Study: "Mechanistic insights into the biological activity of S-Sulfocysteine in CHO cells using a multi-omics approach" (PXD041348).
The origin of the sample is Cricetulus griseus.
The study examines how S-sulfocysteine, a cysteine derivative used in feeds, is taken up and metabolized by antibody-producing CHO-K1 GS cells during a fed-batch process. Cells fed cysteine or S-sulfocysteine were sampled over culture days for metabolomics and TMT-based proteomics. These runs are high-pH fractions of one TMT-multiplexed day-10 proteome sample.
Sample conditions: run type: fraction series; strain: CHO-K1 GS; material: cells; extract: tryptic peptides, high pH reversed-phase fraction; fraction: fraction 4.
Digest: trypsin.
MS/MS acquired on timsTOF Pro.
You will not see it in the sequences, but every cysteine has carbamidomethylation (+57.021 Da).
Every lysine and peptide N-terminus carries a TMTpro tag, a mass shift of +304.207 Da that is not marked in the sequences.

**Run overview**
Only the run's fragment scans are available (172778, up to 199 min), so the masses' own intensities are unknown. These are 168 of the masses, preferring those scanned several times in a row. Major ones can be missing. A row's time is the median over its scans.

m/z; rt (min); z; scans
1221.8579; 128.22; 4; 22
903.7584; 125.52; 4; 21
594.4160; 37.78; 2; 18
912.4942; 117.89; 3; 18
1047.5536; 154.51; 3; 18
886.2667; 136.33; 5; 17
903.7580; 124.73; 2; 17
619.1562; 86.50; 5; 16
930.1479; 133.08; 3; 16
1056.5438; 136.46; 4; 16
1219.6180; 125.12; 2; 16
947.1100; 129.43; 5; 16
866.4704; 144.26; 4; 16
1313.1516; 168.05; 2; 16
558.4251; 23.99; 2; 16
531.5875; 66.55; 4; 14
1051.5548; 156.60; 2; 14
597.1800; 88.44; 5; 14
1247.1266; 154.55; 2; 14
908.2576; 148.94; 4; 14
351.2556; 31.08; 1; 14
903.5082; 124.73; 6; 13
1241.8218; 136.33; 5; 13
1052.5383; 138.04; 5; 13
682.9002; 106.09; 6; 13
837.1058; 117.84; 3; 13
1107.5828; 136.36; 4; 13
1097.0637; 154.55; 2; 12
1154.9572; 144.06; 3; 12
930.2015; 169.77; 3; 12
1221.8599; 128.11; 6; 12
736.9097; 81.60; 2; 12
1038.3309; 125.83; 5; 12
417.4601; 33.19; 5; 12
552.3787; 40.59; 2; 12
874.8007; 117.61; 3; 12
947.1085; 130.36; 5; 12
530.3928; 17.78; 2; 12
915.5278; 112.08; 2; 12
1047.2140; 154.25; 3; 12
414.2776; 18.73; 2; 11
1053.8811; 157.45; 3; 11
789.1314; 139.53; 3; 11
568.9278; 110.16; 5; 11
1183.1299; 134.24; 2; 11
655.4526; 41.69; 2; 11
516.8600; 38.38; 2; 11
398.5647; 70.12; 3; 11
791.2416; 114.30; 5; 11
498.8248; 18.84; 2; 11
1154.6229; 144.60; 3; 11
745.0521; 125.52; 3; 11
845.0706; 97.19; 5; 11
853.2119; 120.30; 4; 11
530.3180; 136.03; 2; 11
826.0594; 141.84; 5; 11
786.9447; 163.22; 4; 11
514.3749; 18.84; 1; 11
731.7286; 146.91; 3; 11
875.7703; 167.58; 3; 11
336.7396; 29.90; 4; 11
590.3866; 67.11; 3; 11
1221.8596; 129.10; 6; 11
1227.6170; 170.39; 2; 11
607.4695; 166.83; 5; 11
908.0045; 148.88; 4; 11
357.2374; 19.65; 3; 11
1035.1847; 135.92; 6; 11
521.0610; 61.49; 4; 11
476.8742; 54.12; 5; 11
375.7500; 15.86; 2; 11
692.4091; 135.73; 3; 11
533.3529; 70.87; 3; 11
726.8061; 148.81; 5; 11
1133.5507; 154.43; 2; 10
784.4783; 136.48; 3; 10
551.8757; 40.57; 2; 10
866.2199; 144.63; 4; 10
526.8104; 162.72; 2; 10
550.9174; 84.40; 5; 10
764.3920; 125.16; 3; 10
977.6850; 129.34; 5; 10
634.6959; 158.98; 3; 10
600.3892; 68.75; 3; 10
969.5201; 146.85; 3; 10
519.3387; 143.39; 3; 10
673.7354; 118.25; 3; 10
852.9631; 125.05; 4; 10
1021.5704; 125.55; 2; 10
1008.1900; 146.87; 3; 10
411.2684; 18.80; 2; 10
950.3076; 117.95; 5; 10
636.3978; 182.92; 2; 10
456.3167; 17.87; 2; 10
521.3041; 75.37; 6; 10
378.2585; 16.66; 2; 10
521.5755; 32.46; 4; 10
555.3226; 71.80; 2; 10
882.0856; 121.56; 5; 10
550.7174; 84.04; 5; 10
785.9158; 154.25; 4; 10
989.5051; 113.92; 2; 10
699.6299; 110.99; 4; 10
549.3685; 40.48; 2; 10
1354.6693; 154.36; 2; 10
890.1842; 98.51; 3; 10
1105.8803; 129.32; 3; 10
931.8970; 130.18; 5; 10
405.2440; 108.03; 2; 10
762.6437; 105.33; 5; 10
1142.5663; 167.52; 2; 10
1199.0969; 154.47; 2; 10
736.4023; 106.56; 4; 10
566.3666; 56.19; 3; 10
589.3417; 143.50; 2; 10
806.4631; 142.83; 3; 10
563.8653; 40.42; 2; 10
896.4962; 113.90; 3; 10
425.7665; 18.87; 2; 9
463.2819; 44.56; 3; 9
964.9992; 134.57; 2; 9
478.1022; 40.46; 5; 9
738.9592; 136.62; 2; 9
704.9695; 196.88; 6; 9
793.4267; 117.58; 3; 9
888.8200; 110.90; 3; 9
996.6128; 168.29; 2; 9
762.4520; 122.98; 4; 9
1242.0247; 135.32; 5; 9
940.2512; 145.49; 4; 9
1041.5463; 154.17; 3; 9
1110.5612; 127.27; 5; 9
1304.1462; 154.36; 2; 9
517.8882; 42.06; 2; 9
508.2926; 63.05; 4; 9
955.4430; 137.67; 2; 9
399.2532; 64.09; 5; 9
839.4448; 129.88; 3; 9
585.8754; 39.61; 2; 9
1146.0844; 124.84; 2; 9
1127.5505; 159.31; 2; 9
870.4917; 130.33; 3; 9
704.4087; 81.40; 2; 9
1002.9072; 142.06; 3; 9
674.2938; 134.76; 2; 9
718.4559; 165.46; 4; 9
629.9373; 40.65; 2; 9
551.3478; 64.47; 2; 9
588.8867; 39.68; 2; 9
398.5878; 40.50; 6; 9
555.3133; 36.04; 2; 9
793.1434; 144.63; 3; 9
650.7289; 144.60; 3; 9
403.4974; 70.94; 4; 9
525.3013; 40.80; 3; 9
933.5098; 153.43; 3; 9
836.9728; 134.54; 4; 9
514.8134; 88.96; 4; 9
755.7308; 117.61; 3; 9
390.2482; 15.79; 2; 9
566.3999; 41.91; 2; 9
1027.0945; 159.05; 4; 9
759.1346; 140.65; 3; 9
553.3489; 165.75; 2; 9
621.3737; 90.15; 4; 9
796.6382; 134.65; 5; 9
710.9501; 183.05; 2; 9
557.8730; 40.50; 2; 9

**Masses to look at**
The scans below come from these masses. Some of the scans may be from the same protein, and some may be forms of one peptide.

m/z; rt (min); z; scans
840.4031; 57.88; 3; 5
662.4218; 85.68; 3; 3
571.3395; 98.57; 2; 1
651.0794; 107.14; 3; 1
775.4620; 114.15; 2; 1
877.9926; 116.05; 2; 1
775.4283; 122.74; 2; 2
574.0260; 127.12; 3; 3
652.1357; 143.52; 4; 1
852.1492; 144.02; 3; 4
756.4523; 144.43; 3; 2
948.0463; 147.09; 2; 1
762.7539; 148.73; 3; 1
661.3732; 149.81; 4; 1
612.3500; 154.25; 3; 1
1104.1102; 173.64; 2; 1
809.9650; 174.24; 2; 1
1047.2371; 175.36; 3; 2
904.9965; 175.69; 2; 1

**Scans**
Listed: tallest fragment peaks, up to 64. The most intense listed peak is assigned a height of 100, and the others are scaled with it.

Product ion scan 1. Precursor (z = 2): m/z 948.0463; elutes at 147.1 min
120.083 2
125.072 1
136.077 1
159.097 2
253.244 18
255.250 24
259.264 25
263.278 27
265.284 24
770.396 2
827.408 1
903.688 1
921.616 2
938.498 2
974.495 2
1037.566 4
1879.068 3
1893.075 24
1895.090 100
Interpreted peaks:
1895.090: parent
974.495: b(6)
120.083: Imm-F
921.616: y(5)
770.396: b(4)
136.077: Imm-Y
827.408: b(5)
Peptide candidates:
1. SNTYGFPIIFK - 75%
From: Pyruvate carboxylase (Pc, A0A8C2LM04), if the peptide is right

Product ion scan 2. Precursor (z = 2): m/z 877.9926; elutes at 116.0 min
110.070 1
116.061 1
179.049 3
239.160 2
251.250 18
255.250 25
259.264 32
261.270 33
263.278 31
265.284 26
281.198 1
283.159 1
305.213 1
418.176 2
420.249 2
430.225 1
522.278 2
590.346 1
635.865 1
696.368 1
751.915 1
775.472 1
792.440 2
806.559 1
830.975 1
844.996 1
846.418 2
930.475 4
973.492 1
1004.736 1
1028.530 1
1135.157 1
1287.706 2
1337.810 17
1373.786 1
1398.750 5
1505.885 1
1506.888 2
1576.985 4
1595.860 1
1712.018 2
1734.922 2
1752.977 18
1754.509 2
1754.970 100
Interpreted peaks:
1337.810: b(7)
179.049: y(1)
420.249: b(1)
792.440: b(5)
1506.888: b(9) 13C
418.176: y(4)
1505.885: b(9)
305.213: intact tag
Peptide candidates:
1. DMAGLLKPAAC - 50%
From: Pyruvate carboxylase (Pc, A0A8C2LM04), if the peptide is right

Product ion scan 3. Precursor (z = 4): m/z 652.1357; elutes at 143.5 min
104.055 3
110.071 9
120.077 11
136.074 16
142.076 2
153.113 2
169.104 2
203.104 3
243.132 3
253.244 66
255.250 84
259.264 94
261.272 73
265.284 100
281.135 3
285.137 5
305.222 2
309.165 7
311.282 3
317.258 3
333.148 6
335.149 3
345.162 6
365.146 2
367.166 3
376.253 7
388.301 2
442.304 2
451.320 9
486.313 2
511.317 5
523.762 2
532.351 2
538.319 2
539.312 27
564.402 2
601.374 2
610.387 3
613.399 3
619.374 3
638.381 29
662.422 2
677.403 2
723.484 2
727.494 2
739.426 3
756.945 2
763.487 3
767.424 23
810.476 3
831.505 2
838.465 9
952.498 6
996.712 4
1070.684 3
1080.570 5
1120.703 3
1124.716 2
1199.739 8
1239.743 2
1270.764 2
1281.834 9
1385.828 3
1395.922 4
Interpreted peaks:
136.074: Imm-Y
451.320: y(1)
1199.739: b(5)
1070.684: b(4)
104.055: Imm-M
1270.764: b(6)
564.402: y(2)
486.313: b(3)(2+)
756.945: b(8)(2+)
Peptide candidates:
1. KAYVEANQMLGDLIK - 90%
From: Pyruvate carboxylase (Pc, A0A8C2LM04)

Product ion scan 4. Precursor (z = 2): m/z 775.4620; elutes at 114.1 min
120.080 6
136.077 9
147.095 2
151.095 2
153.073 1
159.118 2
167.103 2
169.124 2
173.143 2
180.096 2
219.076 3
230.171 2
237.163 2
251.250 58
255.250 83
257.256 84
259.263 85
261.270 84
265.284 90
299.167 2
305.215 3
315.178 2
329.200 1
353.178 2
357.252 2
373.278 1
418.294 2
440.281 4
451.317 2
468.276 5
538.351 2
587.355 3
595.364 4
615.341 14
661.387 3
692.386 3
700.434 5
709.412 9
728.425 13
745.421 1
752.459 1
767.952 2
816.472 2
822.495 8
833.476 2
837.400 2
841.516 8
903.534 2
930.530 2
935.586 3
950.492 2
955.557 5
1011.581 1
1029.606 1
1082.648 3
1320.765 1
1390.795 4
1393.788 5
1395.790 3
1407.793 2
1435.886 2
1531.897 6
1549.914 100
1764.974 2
Interpreted peaks:
1549.914: parent
615.341: b(2)
728.425: b(3)
136.077: Imm-Y
709.412: y(4)
841.516: b(4)
822.495: y(5)
120.080: Imm-F
468.276: b(1)
700.434: a(3)
955.557: b(5)
595.364: y(3)
440.281: a(1)
587.355: a(2)
935.586: y(6)
305.215: intact tag
692.386: y(4)-NH3
1082.648: y(7)
451.317: y(1)
538.351: y(2)
Peptide candidates:
1. YFILNGSK - 90%
From: Complex I assembly factor ACAD9, mitochondrial (Acad9, A0A061IML4)

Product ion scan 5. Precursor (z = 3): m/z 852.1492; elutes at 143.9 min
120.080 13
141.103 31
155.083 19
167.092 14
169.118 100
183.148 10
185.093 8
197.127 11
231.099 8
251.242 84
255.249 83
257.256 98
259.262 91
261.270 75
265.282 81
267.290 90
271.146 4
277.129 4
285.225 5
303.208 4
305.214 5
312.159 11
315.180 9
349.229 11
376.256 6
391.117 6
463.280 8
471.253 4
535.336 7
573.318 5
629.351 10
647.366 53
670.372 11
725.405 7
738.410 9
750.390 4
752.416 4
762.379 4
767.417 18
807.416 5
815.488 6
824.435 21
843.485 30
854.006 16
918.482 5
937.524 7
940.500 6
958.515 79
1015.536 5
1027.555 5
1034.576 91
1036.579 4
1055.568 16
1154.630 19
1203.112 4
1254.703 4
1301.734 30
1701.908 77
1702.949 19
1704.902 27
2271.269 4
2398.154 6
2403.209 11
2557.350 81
Interpreted peaks:
1034.576: y(10)
958.515: b(7)
647.366: b(4)
843.485: b(6)
1301.734: y(13)
824.435: y(8)
1154.630: b(9)
767.417: y(7)
1055.568: b(8)
120.080: Imm-F
670.372: y(6)
629.351: b(4)-H2O
463.280: b(2)
937.524: y(9)
940.500: b(7)-H2O
815.488: a(6)
376.256: b(1)
573.318: y(5)
305.214: intact tag
807.416: y(8)-NH3
750.390: y(7)-NH3
Peptide candidates:
1. ASPSPVDPVVPAVPIGPPPPGFR - 99%
From: Pyruvate carboxylase (Pc, A0A8C2LM04)

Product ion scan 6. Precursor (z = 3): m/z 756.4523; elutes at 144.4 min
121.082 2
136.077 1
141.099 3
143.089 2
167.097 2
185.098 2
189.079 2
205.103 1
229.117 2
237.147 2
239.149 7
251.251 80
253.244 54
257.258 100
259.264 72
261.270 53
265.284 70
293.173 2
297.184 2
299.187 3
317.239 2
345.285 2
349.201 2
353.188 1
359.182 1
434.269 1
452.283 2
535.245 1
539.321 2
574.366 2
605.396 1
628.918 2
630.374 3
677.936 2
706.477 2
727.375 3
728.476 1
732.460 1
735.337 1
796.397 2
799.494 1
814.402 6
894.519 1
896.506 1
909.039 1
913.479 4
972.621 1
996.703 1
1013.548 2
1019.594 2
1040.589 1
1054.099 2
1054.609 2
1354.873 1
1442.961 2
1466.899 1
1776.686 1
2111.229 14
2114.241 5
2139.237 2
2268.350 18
Interpreted peaks:
814.402: b(5)
913.479: b(6)
727.375: b(4)
677.936: y(7)(2+)
796.397: b(5)-H2O
452.283: b(1)
539.321: b(2)
799.494: y(10)(2+)
1354.873: y(7)
996.703: y(3)
Peptide candidates:
1. FSMGSVVAGMLKK - 90%
From: Complex I assembly factor ACAD9, mitochondrial (Acad9, A0A061IML4)

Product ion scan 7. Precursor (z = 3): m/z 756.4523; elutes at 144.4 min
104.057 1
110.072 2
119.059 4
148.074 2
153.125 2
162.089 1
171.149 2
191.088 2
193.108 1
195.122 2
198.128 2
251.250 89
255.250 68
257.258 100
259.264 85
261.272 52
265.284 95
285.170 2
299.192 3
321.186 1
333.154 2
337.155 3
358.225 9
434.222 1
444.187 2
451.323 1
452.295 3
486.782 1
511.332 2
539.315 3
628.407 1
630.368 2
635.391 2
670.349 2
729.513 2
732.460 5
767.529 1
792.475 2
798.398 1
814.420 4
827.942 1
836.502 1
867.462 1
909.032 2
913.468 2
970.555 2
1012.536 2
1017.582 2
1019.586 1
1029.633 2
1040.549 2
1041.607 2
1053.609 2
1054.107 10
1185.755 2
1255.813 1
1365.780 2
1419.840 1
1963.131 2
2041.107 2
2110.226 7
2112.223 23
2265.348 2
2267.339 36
Same precursor as scan 6 and at about the same time. Recurring here: scan 6's b(2), b(5) and b(6).
Interpreted peaks:
2267.339: parent
814.420: b(5)
539.315: b(2)
909.032: b(12)(2+)
1012.536: b(7)
913.468: b(6)
670.349: b(3)
451.323: y(1)
628.407: y(6)(2+)
1255.813: y(6)
Peptide candidates:
1. FSMGSVVAGMLKK - 90%
From: Complex I assembly factor ACAD9, mitochondrial (Acad9, A0A061IML4)

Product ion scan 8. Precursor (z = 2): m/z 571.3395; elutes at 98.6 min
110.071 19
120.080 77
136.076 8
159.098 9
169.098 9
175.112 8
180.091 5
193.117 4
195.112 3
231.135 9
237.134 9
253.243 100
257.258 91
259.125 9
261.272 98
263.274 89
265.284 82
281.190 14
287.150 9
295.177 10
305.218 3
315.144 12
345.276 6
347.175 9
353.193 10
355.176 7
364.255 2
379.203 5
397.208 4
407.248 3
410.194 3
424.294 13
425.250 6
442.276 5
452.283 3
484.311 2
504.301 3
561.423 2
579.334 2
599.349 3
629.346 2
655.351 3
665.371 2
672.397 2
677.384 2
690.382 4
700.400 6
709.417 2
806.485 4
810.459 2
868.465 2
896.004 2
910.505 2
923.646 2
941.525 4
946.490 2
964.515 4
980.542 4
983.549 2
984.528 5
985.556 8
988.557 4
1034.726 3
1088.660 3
Interpreted peaks: nothing assigned
Peptide candidates: unassigned

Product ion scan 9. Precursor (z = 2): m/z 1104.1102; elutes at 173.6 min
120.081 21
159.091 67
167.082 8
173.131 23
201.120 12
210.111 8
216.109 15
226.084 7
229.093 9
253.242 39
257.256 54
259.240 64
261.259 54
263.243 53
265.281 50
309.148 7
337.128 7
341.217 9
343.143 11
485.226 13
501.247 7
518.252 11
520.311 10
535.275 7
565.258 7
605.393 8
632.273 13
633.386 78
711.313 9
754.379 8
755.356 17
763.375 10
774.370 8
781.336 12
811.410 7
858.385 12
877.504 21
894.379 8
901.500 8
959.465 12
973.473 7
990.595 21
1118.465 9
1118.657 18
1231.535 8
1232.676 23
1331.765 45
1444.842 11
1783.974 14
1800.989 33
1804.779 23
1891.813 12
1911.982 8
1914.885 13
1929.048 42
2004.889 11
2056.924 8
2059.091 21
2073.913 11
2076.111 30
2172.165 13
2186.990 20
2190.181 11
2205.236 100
Interpreted peaks:
633.386: b(3)
1331.765: b(9)
1929.048: b(14)
1800.989: b(13)
2076.111: b(15)
1232.676: b(8)
120.081: Imm-F
2059.091: b(15)-NH3
990.595: b(6)
877.504: b(5)
1118.657: b(7)
1783.974: b(13)-NH3
518.252: y(4)-NH3
1444.842: b(10)
520.311: b(2)
763.375: y(6)
605.393: a(3)
Peptide candidates:
1. TNIPFLQNVLNNQQFL - 99%
From: Pyruvate carboxylase (Pc, A0A8C2LM04)

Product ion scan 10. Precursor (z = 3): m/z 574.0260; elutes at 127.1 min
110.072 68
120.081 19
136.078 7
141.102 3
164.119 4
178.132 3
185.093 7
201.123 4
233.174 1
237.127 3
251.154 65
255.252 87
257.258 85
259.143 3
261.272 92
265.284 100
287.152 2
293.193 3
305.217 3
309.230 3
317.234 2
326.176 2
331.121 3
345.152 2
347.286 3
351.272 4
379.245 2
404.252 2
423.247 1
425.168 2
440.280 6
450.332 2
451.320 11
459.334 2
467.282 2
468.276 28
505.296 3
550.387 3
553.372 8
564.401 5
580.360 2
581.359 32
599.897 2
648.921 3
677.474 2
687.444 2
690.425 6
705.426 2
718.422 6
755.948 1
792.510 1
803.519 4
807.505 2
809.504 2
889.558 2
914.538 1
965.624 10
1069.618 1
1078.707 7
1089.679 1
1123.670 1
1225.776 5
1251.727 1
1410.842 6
Interpreted peaks:
110.072: Imm-H
581.359: b(2)
468.276: b(1)
451.320: y(1)
440.280: a(1)
718.422: b(3)
690.425: a(3)
564.401: y(2)
889.558: y(5)
792.510: y(4)
1251.727: b(8)-H2O
Peptide candidates:
1. YLHIPDIIK - 85%
From: Pyruvate carboxylase (Pc, A0A8C2LM04)

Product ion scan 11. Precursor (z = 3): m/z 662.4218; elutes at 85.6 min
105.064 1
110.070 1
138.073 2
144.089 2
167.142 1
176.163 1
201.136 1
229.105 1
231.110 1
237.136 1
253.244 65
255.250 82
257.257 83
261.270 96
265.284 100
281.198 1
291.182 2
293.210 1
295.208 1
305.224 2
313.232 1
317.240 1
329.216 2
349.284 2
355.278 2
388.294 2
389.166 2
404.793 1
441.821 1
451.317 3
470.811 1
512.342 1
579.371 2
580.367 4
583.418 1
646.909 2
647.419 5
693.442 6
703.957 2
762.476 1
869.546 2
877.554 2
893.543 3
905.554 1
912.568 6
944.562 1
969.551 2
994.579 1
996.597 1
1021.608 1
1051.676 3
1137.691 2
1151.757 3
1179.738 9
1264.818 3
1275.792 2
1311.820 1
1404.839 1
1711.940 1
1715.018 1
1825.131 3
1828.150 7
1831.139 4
Interpreted peaks:
1179.738: b(5)
693.442: y(3)
580.367: y(2)
1051.676: b(4)
451.317: y(1)
646.909: b(6)(2+)
1275.792: b(6)-NH3
Peptide candidates:
1. KVSQQILEK - 90%
From: Complex I assembly factor ACAD9, mitochondrial (Acad9, A0A061IML4)

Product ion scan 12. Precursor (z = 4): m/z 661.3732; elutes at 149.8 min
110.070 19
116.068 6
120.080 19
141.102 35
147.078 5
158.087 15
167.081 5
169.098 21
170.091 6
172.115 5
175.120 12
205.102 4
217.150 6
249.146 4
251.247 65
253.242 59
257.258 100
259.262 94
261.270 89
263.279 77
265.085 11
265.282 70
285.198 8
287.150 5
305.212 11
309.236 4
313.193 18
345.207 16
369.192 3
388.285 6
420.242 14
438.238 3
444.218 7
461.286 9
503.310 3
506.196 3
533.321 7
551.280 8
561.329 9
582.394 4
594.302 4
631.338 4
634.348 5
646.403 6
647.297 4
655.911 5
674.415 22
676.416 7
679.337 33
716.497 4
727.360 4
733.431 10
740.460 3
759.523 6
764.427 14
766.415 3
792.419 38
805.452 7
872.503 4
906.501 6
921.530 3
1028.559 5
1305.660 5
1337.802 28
Interpreted peaks:
792.419: b(5)
679.337: b(4)
1337.802: b(7)
674.415: y(6)
764.427: a(5)
420.242: b(1)
175.120: y(1)
305.212: intact tag
561.329: y(5)
551.280: b(2)
805.452: y(7)
906.501: y(8)
1305.660: y(12)
Peptide candidates:
1. DMAGLLKPAACTMLVSSLR - 99%
From: Pyruvate carboxylase (Pc, A0A8C2LM04)

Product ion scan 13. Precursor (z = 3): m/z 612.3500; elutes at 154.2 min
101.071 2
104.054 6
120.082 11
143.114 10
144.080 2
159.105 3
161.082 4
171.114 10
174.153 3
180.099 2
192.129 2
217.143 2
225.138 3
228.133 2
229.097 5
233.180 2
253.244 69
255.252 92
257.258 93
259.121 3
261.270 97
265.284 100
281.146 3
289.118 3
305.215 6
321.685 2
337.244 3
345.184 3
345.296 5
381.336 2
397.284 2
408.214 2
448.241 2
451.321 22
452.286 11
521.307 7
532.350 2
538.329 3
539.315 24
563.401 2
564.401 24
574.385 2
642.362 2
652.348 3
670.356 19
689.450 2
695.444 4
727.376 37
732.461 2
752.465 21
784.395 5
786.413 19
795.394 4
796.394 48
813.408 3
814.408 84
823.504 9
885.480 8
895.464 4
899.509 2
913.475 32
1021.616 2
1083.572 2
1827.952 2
Against scan 6, this peptide measures about 432.31 Da lighter. Recurring here: scan 6's b(1), b(2), b(4), b(5) and b(6). Shifted by that mass: scan 6's y(3) to 564.401 (y(2) here).
Interpreted peaks:
814.408: b(5)
796.394: b(5)-H2O
727.376: b(4)
913.475: b(6)
564.401: y(2)
539.315: b(2)
451.321: y(1)
752.465: y(4)
670.356: b(3)
786.413: a(5)
452.286: b(1)
120.082: Imm-F
823.504: y(5)
885.480: a(6)
521.307: b(2)-H2O
305.215: intact tag
104.054: Imm-M
695.444: y(3)
895.464: b(6)-H2O
652.348: b(3)-H2O
1083.572: b(8)
228.133: internal-VAG
642.362: a(3)
Peptide candidates:
1. FSMGSVVAGMLK - 99%
From: Complex I assembly factor ACAD9, mitochondrial (Acad9, A0A061IML4)

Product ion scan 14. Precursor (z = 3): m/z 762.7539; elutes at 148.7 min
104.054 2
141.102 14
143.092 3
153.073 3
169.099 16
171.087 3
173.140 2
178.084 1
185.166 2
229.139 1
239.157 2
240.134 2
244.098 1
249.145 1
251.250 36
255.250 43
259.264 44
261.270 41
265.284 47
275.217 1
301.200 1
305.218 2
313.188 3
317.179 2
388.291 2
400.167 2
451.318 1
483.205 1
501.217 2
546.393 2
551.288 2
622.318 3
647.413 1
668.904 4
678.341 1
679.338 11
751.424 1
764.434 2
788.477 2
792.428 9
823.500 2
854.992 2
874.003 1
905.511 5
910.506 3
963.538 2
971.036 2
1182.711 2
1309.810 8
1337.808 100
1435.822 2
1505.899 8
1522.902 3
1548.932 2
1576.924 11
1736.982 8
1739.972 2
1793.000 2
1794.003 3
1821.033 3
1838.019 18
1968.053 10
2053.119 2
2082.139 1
Compared with scan 12, the neutral mass is about 356.22 Da lighter. The peaks in common include that scan's b(2), b(4), b(5) and b(7).
Interpreted peaks:
1337.808: b(7)
1838.019: b(12)
679.338: b(4)
1576.924: b(10)
792.428: b(5)
1309.810: a(7)
1505.899: b(9)
1736.982: b(11)
905.511: b(6)
622.318: b(3)
910.506: b(12)-H2O(2+)
1548.932: a(10)
764.434: a(5)
400.167: internal-PAAC
104.054: Imm-M
240.134: internal-PAA
551.288: b(2)
2082.139: b(14)
Peptide candidates:
1. DMAGLLKPAACTMLVS - 99%
From: Pyruvate carboxylase (Pc, A0A8C2LM04)

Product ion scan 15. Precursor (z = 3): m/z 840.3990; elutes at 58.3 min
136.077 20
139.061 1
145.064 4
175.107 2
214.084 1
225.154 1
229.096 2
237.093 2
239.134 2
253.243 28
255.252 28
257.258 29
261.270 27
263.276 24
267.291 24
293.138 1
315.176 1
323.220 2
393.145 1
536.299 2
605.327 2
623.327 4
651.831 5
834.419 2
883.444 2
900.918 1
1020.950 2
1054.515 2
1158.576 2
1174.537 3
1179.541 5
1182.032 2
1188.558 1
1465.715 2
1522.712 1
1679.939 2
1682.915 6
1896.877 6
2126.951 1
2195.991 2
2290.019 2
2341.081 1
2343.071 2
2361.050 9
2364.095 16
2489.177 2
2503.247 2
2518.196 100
Interpreted peaks:
136.077: Imm-Y
623.327: b(4)
1054.515: b(9)
605.327: b(4)-H2O
536.299: b(3)
883.444: b(6)
2126.951: y(23)
Peptide candidates:
1. SSGSPYGGGYGSGGGSGGYGSRRF isolated at M+1 - 60%
From: Heterogeneous nuclear ribonucleoprotein A3 (Hnrnpa3, A0A8C2LP26), if the peptide is right

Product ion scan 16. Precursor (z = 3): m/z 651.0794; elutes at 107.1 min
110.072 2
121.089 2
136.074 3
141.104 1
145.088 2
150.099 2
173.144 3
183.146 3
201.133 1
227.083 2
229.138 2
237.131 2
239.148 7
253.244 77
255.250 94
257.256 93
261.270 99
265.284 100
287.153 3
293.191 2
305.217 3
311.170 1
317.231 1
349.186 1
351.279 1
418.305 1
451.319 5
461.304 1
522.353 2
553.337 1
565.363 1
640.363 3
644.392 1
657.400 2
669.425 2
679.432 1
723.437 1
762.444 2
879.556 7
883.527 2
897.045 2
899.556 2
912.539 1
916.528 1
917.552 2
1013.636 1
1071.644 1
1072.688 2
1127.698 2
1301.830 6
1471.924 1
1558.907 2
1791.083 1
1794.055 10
Interpreted peaks:
879.556: y(5)
451.319: y(1)
640.363: b(3)
522.353: y(2)
669.425: y(3)
553.337: b(2)
Peptide candidates:
1. FTSKPIFAK - 90%
From: Glutathione S-transferase (LOC100767530, A0A3L7ICJ5)

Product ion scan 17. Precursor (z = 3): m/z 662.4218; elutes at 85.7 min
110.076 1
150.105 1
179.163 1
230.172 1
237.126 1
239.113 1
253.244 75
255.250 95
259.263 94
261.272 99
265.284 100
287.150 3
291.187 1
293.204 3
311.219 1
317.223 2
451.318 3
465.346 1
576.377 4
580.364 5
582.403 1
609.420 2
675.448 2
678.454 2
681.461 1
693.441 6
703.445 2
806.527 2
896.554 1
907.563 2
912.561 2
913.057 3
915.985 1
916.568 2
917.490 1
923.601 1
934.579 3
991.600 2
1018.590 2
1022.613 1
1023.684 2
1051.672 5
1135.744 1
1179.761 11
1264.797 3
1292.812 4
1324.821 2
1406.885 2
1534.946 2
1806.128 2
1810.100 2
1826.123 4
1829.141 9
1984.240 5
The same precursor as scan 11 and at about the same time. The peaks in common include scan 11's b(4), y(1), y(2) and y(3).
Interpreted peaks:
693.441: y(3)
580.364: y(2)
1051.672: b(4)
1292.812: b(6)
934.579: y(5)
451.318: y(1)
703.445: b(7)(2+)
1534.946: b(8)
916.568: y(5)-H2O
675.448: y(3)-H2O
806.527: y(4)
923.601: b(3)
Peptide candidates:
1. KVSQQILEK - 90%
From: Complex I assembly factor ACAD9, mitochondrial (Acad9, A0A061IML4)

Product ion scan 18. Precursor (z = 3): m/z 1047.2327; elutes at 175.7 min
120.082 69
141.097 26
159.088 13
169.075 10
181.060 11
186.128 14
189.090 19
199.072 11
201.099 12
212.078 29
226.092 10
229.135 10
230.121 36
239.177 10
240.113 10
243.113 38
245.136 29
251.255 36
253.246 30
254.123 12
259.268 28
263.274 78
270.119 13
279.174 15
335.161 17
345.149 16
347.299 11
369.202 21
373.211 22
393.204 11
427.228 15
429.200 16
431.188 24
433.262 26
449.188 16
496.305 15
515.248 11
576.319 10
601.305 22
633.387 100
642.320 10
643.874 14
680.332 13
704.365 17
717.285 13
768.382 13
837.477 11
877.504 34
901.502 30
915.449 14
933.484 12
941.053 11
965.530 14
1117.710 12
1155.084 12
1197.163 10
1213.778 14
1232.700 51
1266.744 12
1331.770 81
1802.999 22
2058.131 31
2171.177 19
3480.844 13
Relative to scan 9, the neutral mass is about 932.47 Da heavier. Recurring here: that scan's b(3), b(5), b(8) and b(9).
Interpreted peaks:
633.387: b(3)
1331.770: b(9)
120.082: Imm-F
1232.700: b(8)
877.504: b(5)
2058.131: b(15)-H2O
2171.177: b(16)-H2O
704.365: y(6)-H2O
279.174: y(2)
933.484: y(9)-H2O
Peptide candidates:
1. TNIPFLQNVLNNQQFLAGTVDTQFI - 60%
From: Pyruvate carboxylase (Pc, A0A8C2LM04), if the peptide is right

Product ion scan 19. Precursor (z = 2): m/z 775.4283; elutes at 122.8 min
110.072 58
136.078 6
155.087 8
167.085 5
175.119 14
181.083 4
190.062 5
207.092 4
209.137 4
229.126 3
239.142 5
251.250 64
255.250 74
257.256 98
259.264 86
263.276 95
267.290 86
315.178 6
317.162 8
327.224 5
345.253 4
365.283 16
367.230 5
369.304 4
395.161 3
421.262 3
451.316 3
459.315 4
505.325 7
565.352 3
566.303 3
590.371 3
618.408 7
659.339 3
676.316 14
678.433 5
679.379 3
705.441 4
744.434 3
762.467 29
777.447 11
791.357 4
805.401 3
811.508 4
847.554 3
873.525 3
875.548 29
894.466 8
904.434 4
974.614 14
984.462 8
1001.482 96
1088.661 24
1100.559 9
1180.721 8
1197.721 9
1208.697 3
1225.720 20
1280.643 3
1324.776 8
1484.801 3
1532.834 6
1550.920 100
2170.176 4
Interpreted peaks: nothing assigned
Peptide candidates: unidentified
Several fragments fit a peptide of similar m/z: TVISGLVNHVPLDQMQNR/3 at m/z 775.76, with y(1) 175.119, y(5) 676.316, b(5) 762.467, b(6) 875.548, y(7) 904.434, b(7) 974.614, y(8) 1001.482, b(8) 1088.661, y(9) 1100.559, b(9) 1225.720

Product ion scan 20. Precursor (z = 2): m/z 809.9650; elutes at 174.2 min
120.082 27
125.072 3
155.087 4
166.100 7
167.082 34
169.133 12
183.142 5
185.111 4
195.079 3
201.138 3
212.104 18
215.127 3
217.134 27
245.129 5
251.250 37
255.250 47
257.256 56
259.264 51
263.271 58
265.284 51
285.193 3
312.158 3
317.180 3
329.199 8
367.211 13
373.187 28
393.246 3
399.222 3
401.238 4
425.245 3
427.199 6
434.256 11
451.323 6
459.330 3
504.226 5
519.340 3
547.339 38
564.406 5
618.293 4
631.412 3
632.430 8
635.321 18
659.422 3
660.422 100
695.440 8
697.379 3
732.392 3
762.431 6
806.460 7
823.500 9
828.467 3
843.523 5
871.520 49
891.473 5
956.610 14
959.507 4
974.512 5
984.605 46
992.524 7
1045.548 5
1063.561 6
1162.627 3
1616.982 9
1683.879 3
Interpreted peaks:
660.422: b(3)
871.520: b(5)
984.605: b(6)
547.339: b(2)
373.187: y(3)-H2O
120.082: Imm-F
635.321: y(5)
956.610: a(6)
434.256: b(1)
632.430: a(3)
504.226: internal-PFQM
245.129: y(2)-H2O
843.523: a(5)
959.507: y(8)
618.293: y(5)-NH3
519.340: a(2)
Peptide candidates:
1. ELIPNIPFQML - 98%
From: Pyruvate carboxylase (Pc, A0A8C2LM04)

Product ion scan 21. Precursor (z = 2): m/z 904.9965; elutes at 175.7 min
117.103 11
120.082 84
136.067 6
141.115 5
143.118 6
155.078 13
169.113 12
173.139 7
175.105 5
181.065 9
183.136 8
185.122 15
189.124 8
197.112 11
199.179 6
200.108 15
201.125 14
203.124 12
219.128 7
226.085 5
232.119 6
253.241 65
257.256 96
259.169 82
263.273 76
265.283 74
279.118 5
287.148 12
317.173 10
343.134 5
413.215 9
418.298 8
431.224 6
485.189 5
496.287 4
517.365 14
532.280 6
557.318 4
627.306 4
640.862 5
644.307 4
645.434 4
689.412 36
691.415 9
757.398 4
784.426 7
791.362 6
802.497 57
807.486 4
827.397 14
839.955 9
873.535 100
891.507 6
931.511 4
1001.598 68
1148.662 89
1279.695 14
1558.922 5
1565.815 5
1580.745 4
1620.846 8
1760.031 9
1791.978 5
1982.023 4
Interpreted peaks:
873.535: b(6)
1148.662: b(8)
120.082: Imm-F
1001.598: b(7)
802.497: b(5)
689.412: b(4)
517.365: b(2)
1279.695: b(9)
413.215: y(4)-H2O
189.124: y(2)
418.298: b(1)
431.224: y(4)
279.118: internal-FM
644.307: y(6)-NH3
Peptide candidates:
1. IVGDLAQFMVQNGL - 99%
From: Pyruvate carboxylase (Pc, A0A8C2LM04)

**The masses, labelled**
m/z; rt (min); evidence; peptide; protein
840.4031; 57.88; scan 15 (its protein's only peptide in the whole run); SSGSPYGGGYGSGGGSGGYGSRRF isolated at M+1 (uncertain); Hnrnpa3, if the peptide is right (rests on one peptide)
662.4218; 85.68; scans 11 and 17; KVSQQILEK; Acad9
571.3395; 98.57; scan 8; unlabelled; -
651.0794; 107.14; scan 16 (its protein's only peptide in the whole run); FTSKPIFAK; Glutathione S-transferase (A0A3L7ICJ5) (rests on one peptide)
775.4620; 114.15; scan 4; YFILNGSK; Acad9
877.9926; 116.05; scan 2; DMAGLLKPAAC (uncertain); Pyruvate carboxylase (A0A8C2LM04), if the peptide is right
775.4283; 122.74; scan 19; unlabelled; -
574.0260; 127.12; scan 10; YLHIPDIIK; Pyruvate carboxylase (A0A8C2LM04)
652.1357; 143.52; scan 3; KAYVEANQMLGDLIK; Pyruvate carboxylase (A0A8C2LM04)
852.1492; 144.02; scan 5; ASPSPVDPVVPAVPIGPPPPGFR; Pyruvate carboxylase (A0A8C2LM04)
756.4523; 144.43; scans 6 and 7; FSMGSVVAGMLKK; Acad9
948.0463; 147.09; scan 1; SNTYGFPIIFK (uncertain); Pyruvate carboxylase (A0A8C2LM04), if the peptide is right
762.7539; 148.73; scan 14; DMAGLLKPAACTMLVS; Pyruvate carboxylase (A0A8C2LM04)
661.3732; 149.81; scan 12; DMAGLLKPAACTMLVSSLR; Pyruvate carboxylase (A0A8C2LM04)
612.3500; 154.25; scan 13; FSMGSVVAGMLK; Acad9
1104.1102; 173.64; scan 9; TNIPFLQNVLNNQQFL; Pyruvate carboxylase (A0A8C2LM04)
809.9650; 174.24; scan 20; ELIPNIPFQML; Pyruvate carboxylase (A0A8C2LM04)
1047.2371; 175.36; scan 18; TNIPFLQNVLNNQQFLAGTVDTQFI (uncertain); Pyruvate carboxylase (A0A8C2LM04), if the peptide is right
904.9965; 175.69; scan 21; IVGDLAQFMVQNGL; Pyruvate carboxylase (A0A8C2LM04)

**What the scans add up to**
- Scans 3, 5, 9, 10, 12, 14, 20 and 21: 8 peptides of Pyruvate carboxylase (Pc, A0A8C2LM04). These scans cover residues 97-105, 458-473, 521-543, 633-643, 743-761, 893-907 and 914-927 of its 1179 residues. Scans 1, 2 and 18 may belong here too.
- Scans 4, 6, 7, 11, 13 and 17: 4 peptides of Complex I assembly factor ACAD9, mitochondrial (Acad9, A0A061IML4). These scans cover residues 211-218, 312-324 and 607-615 of its 628 residues.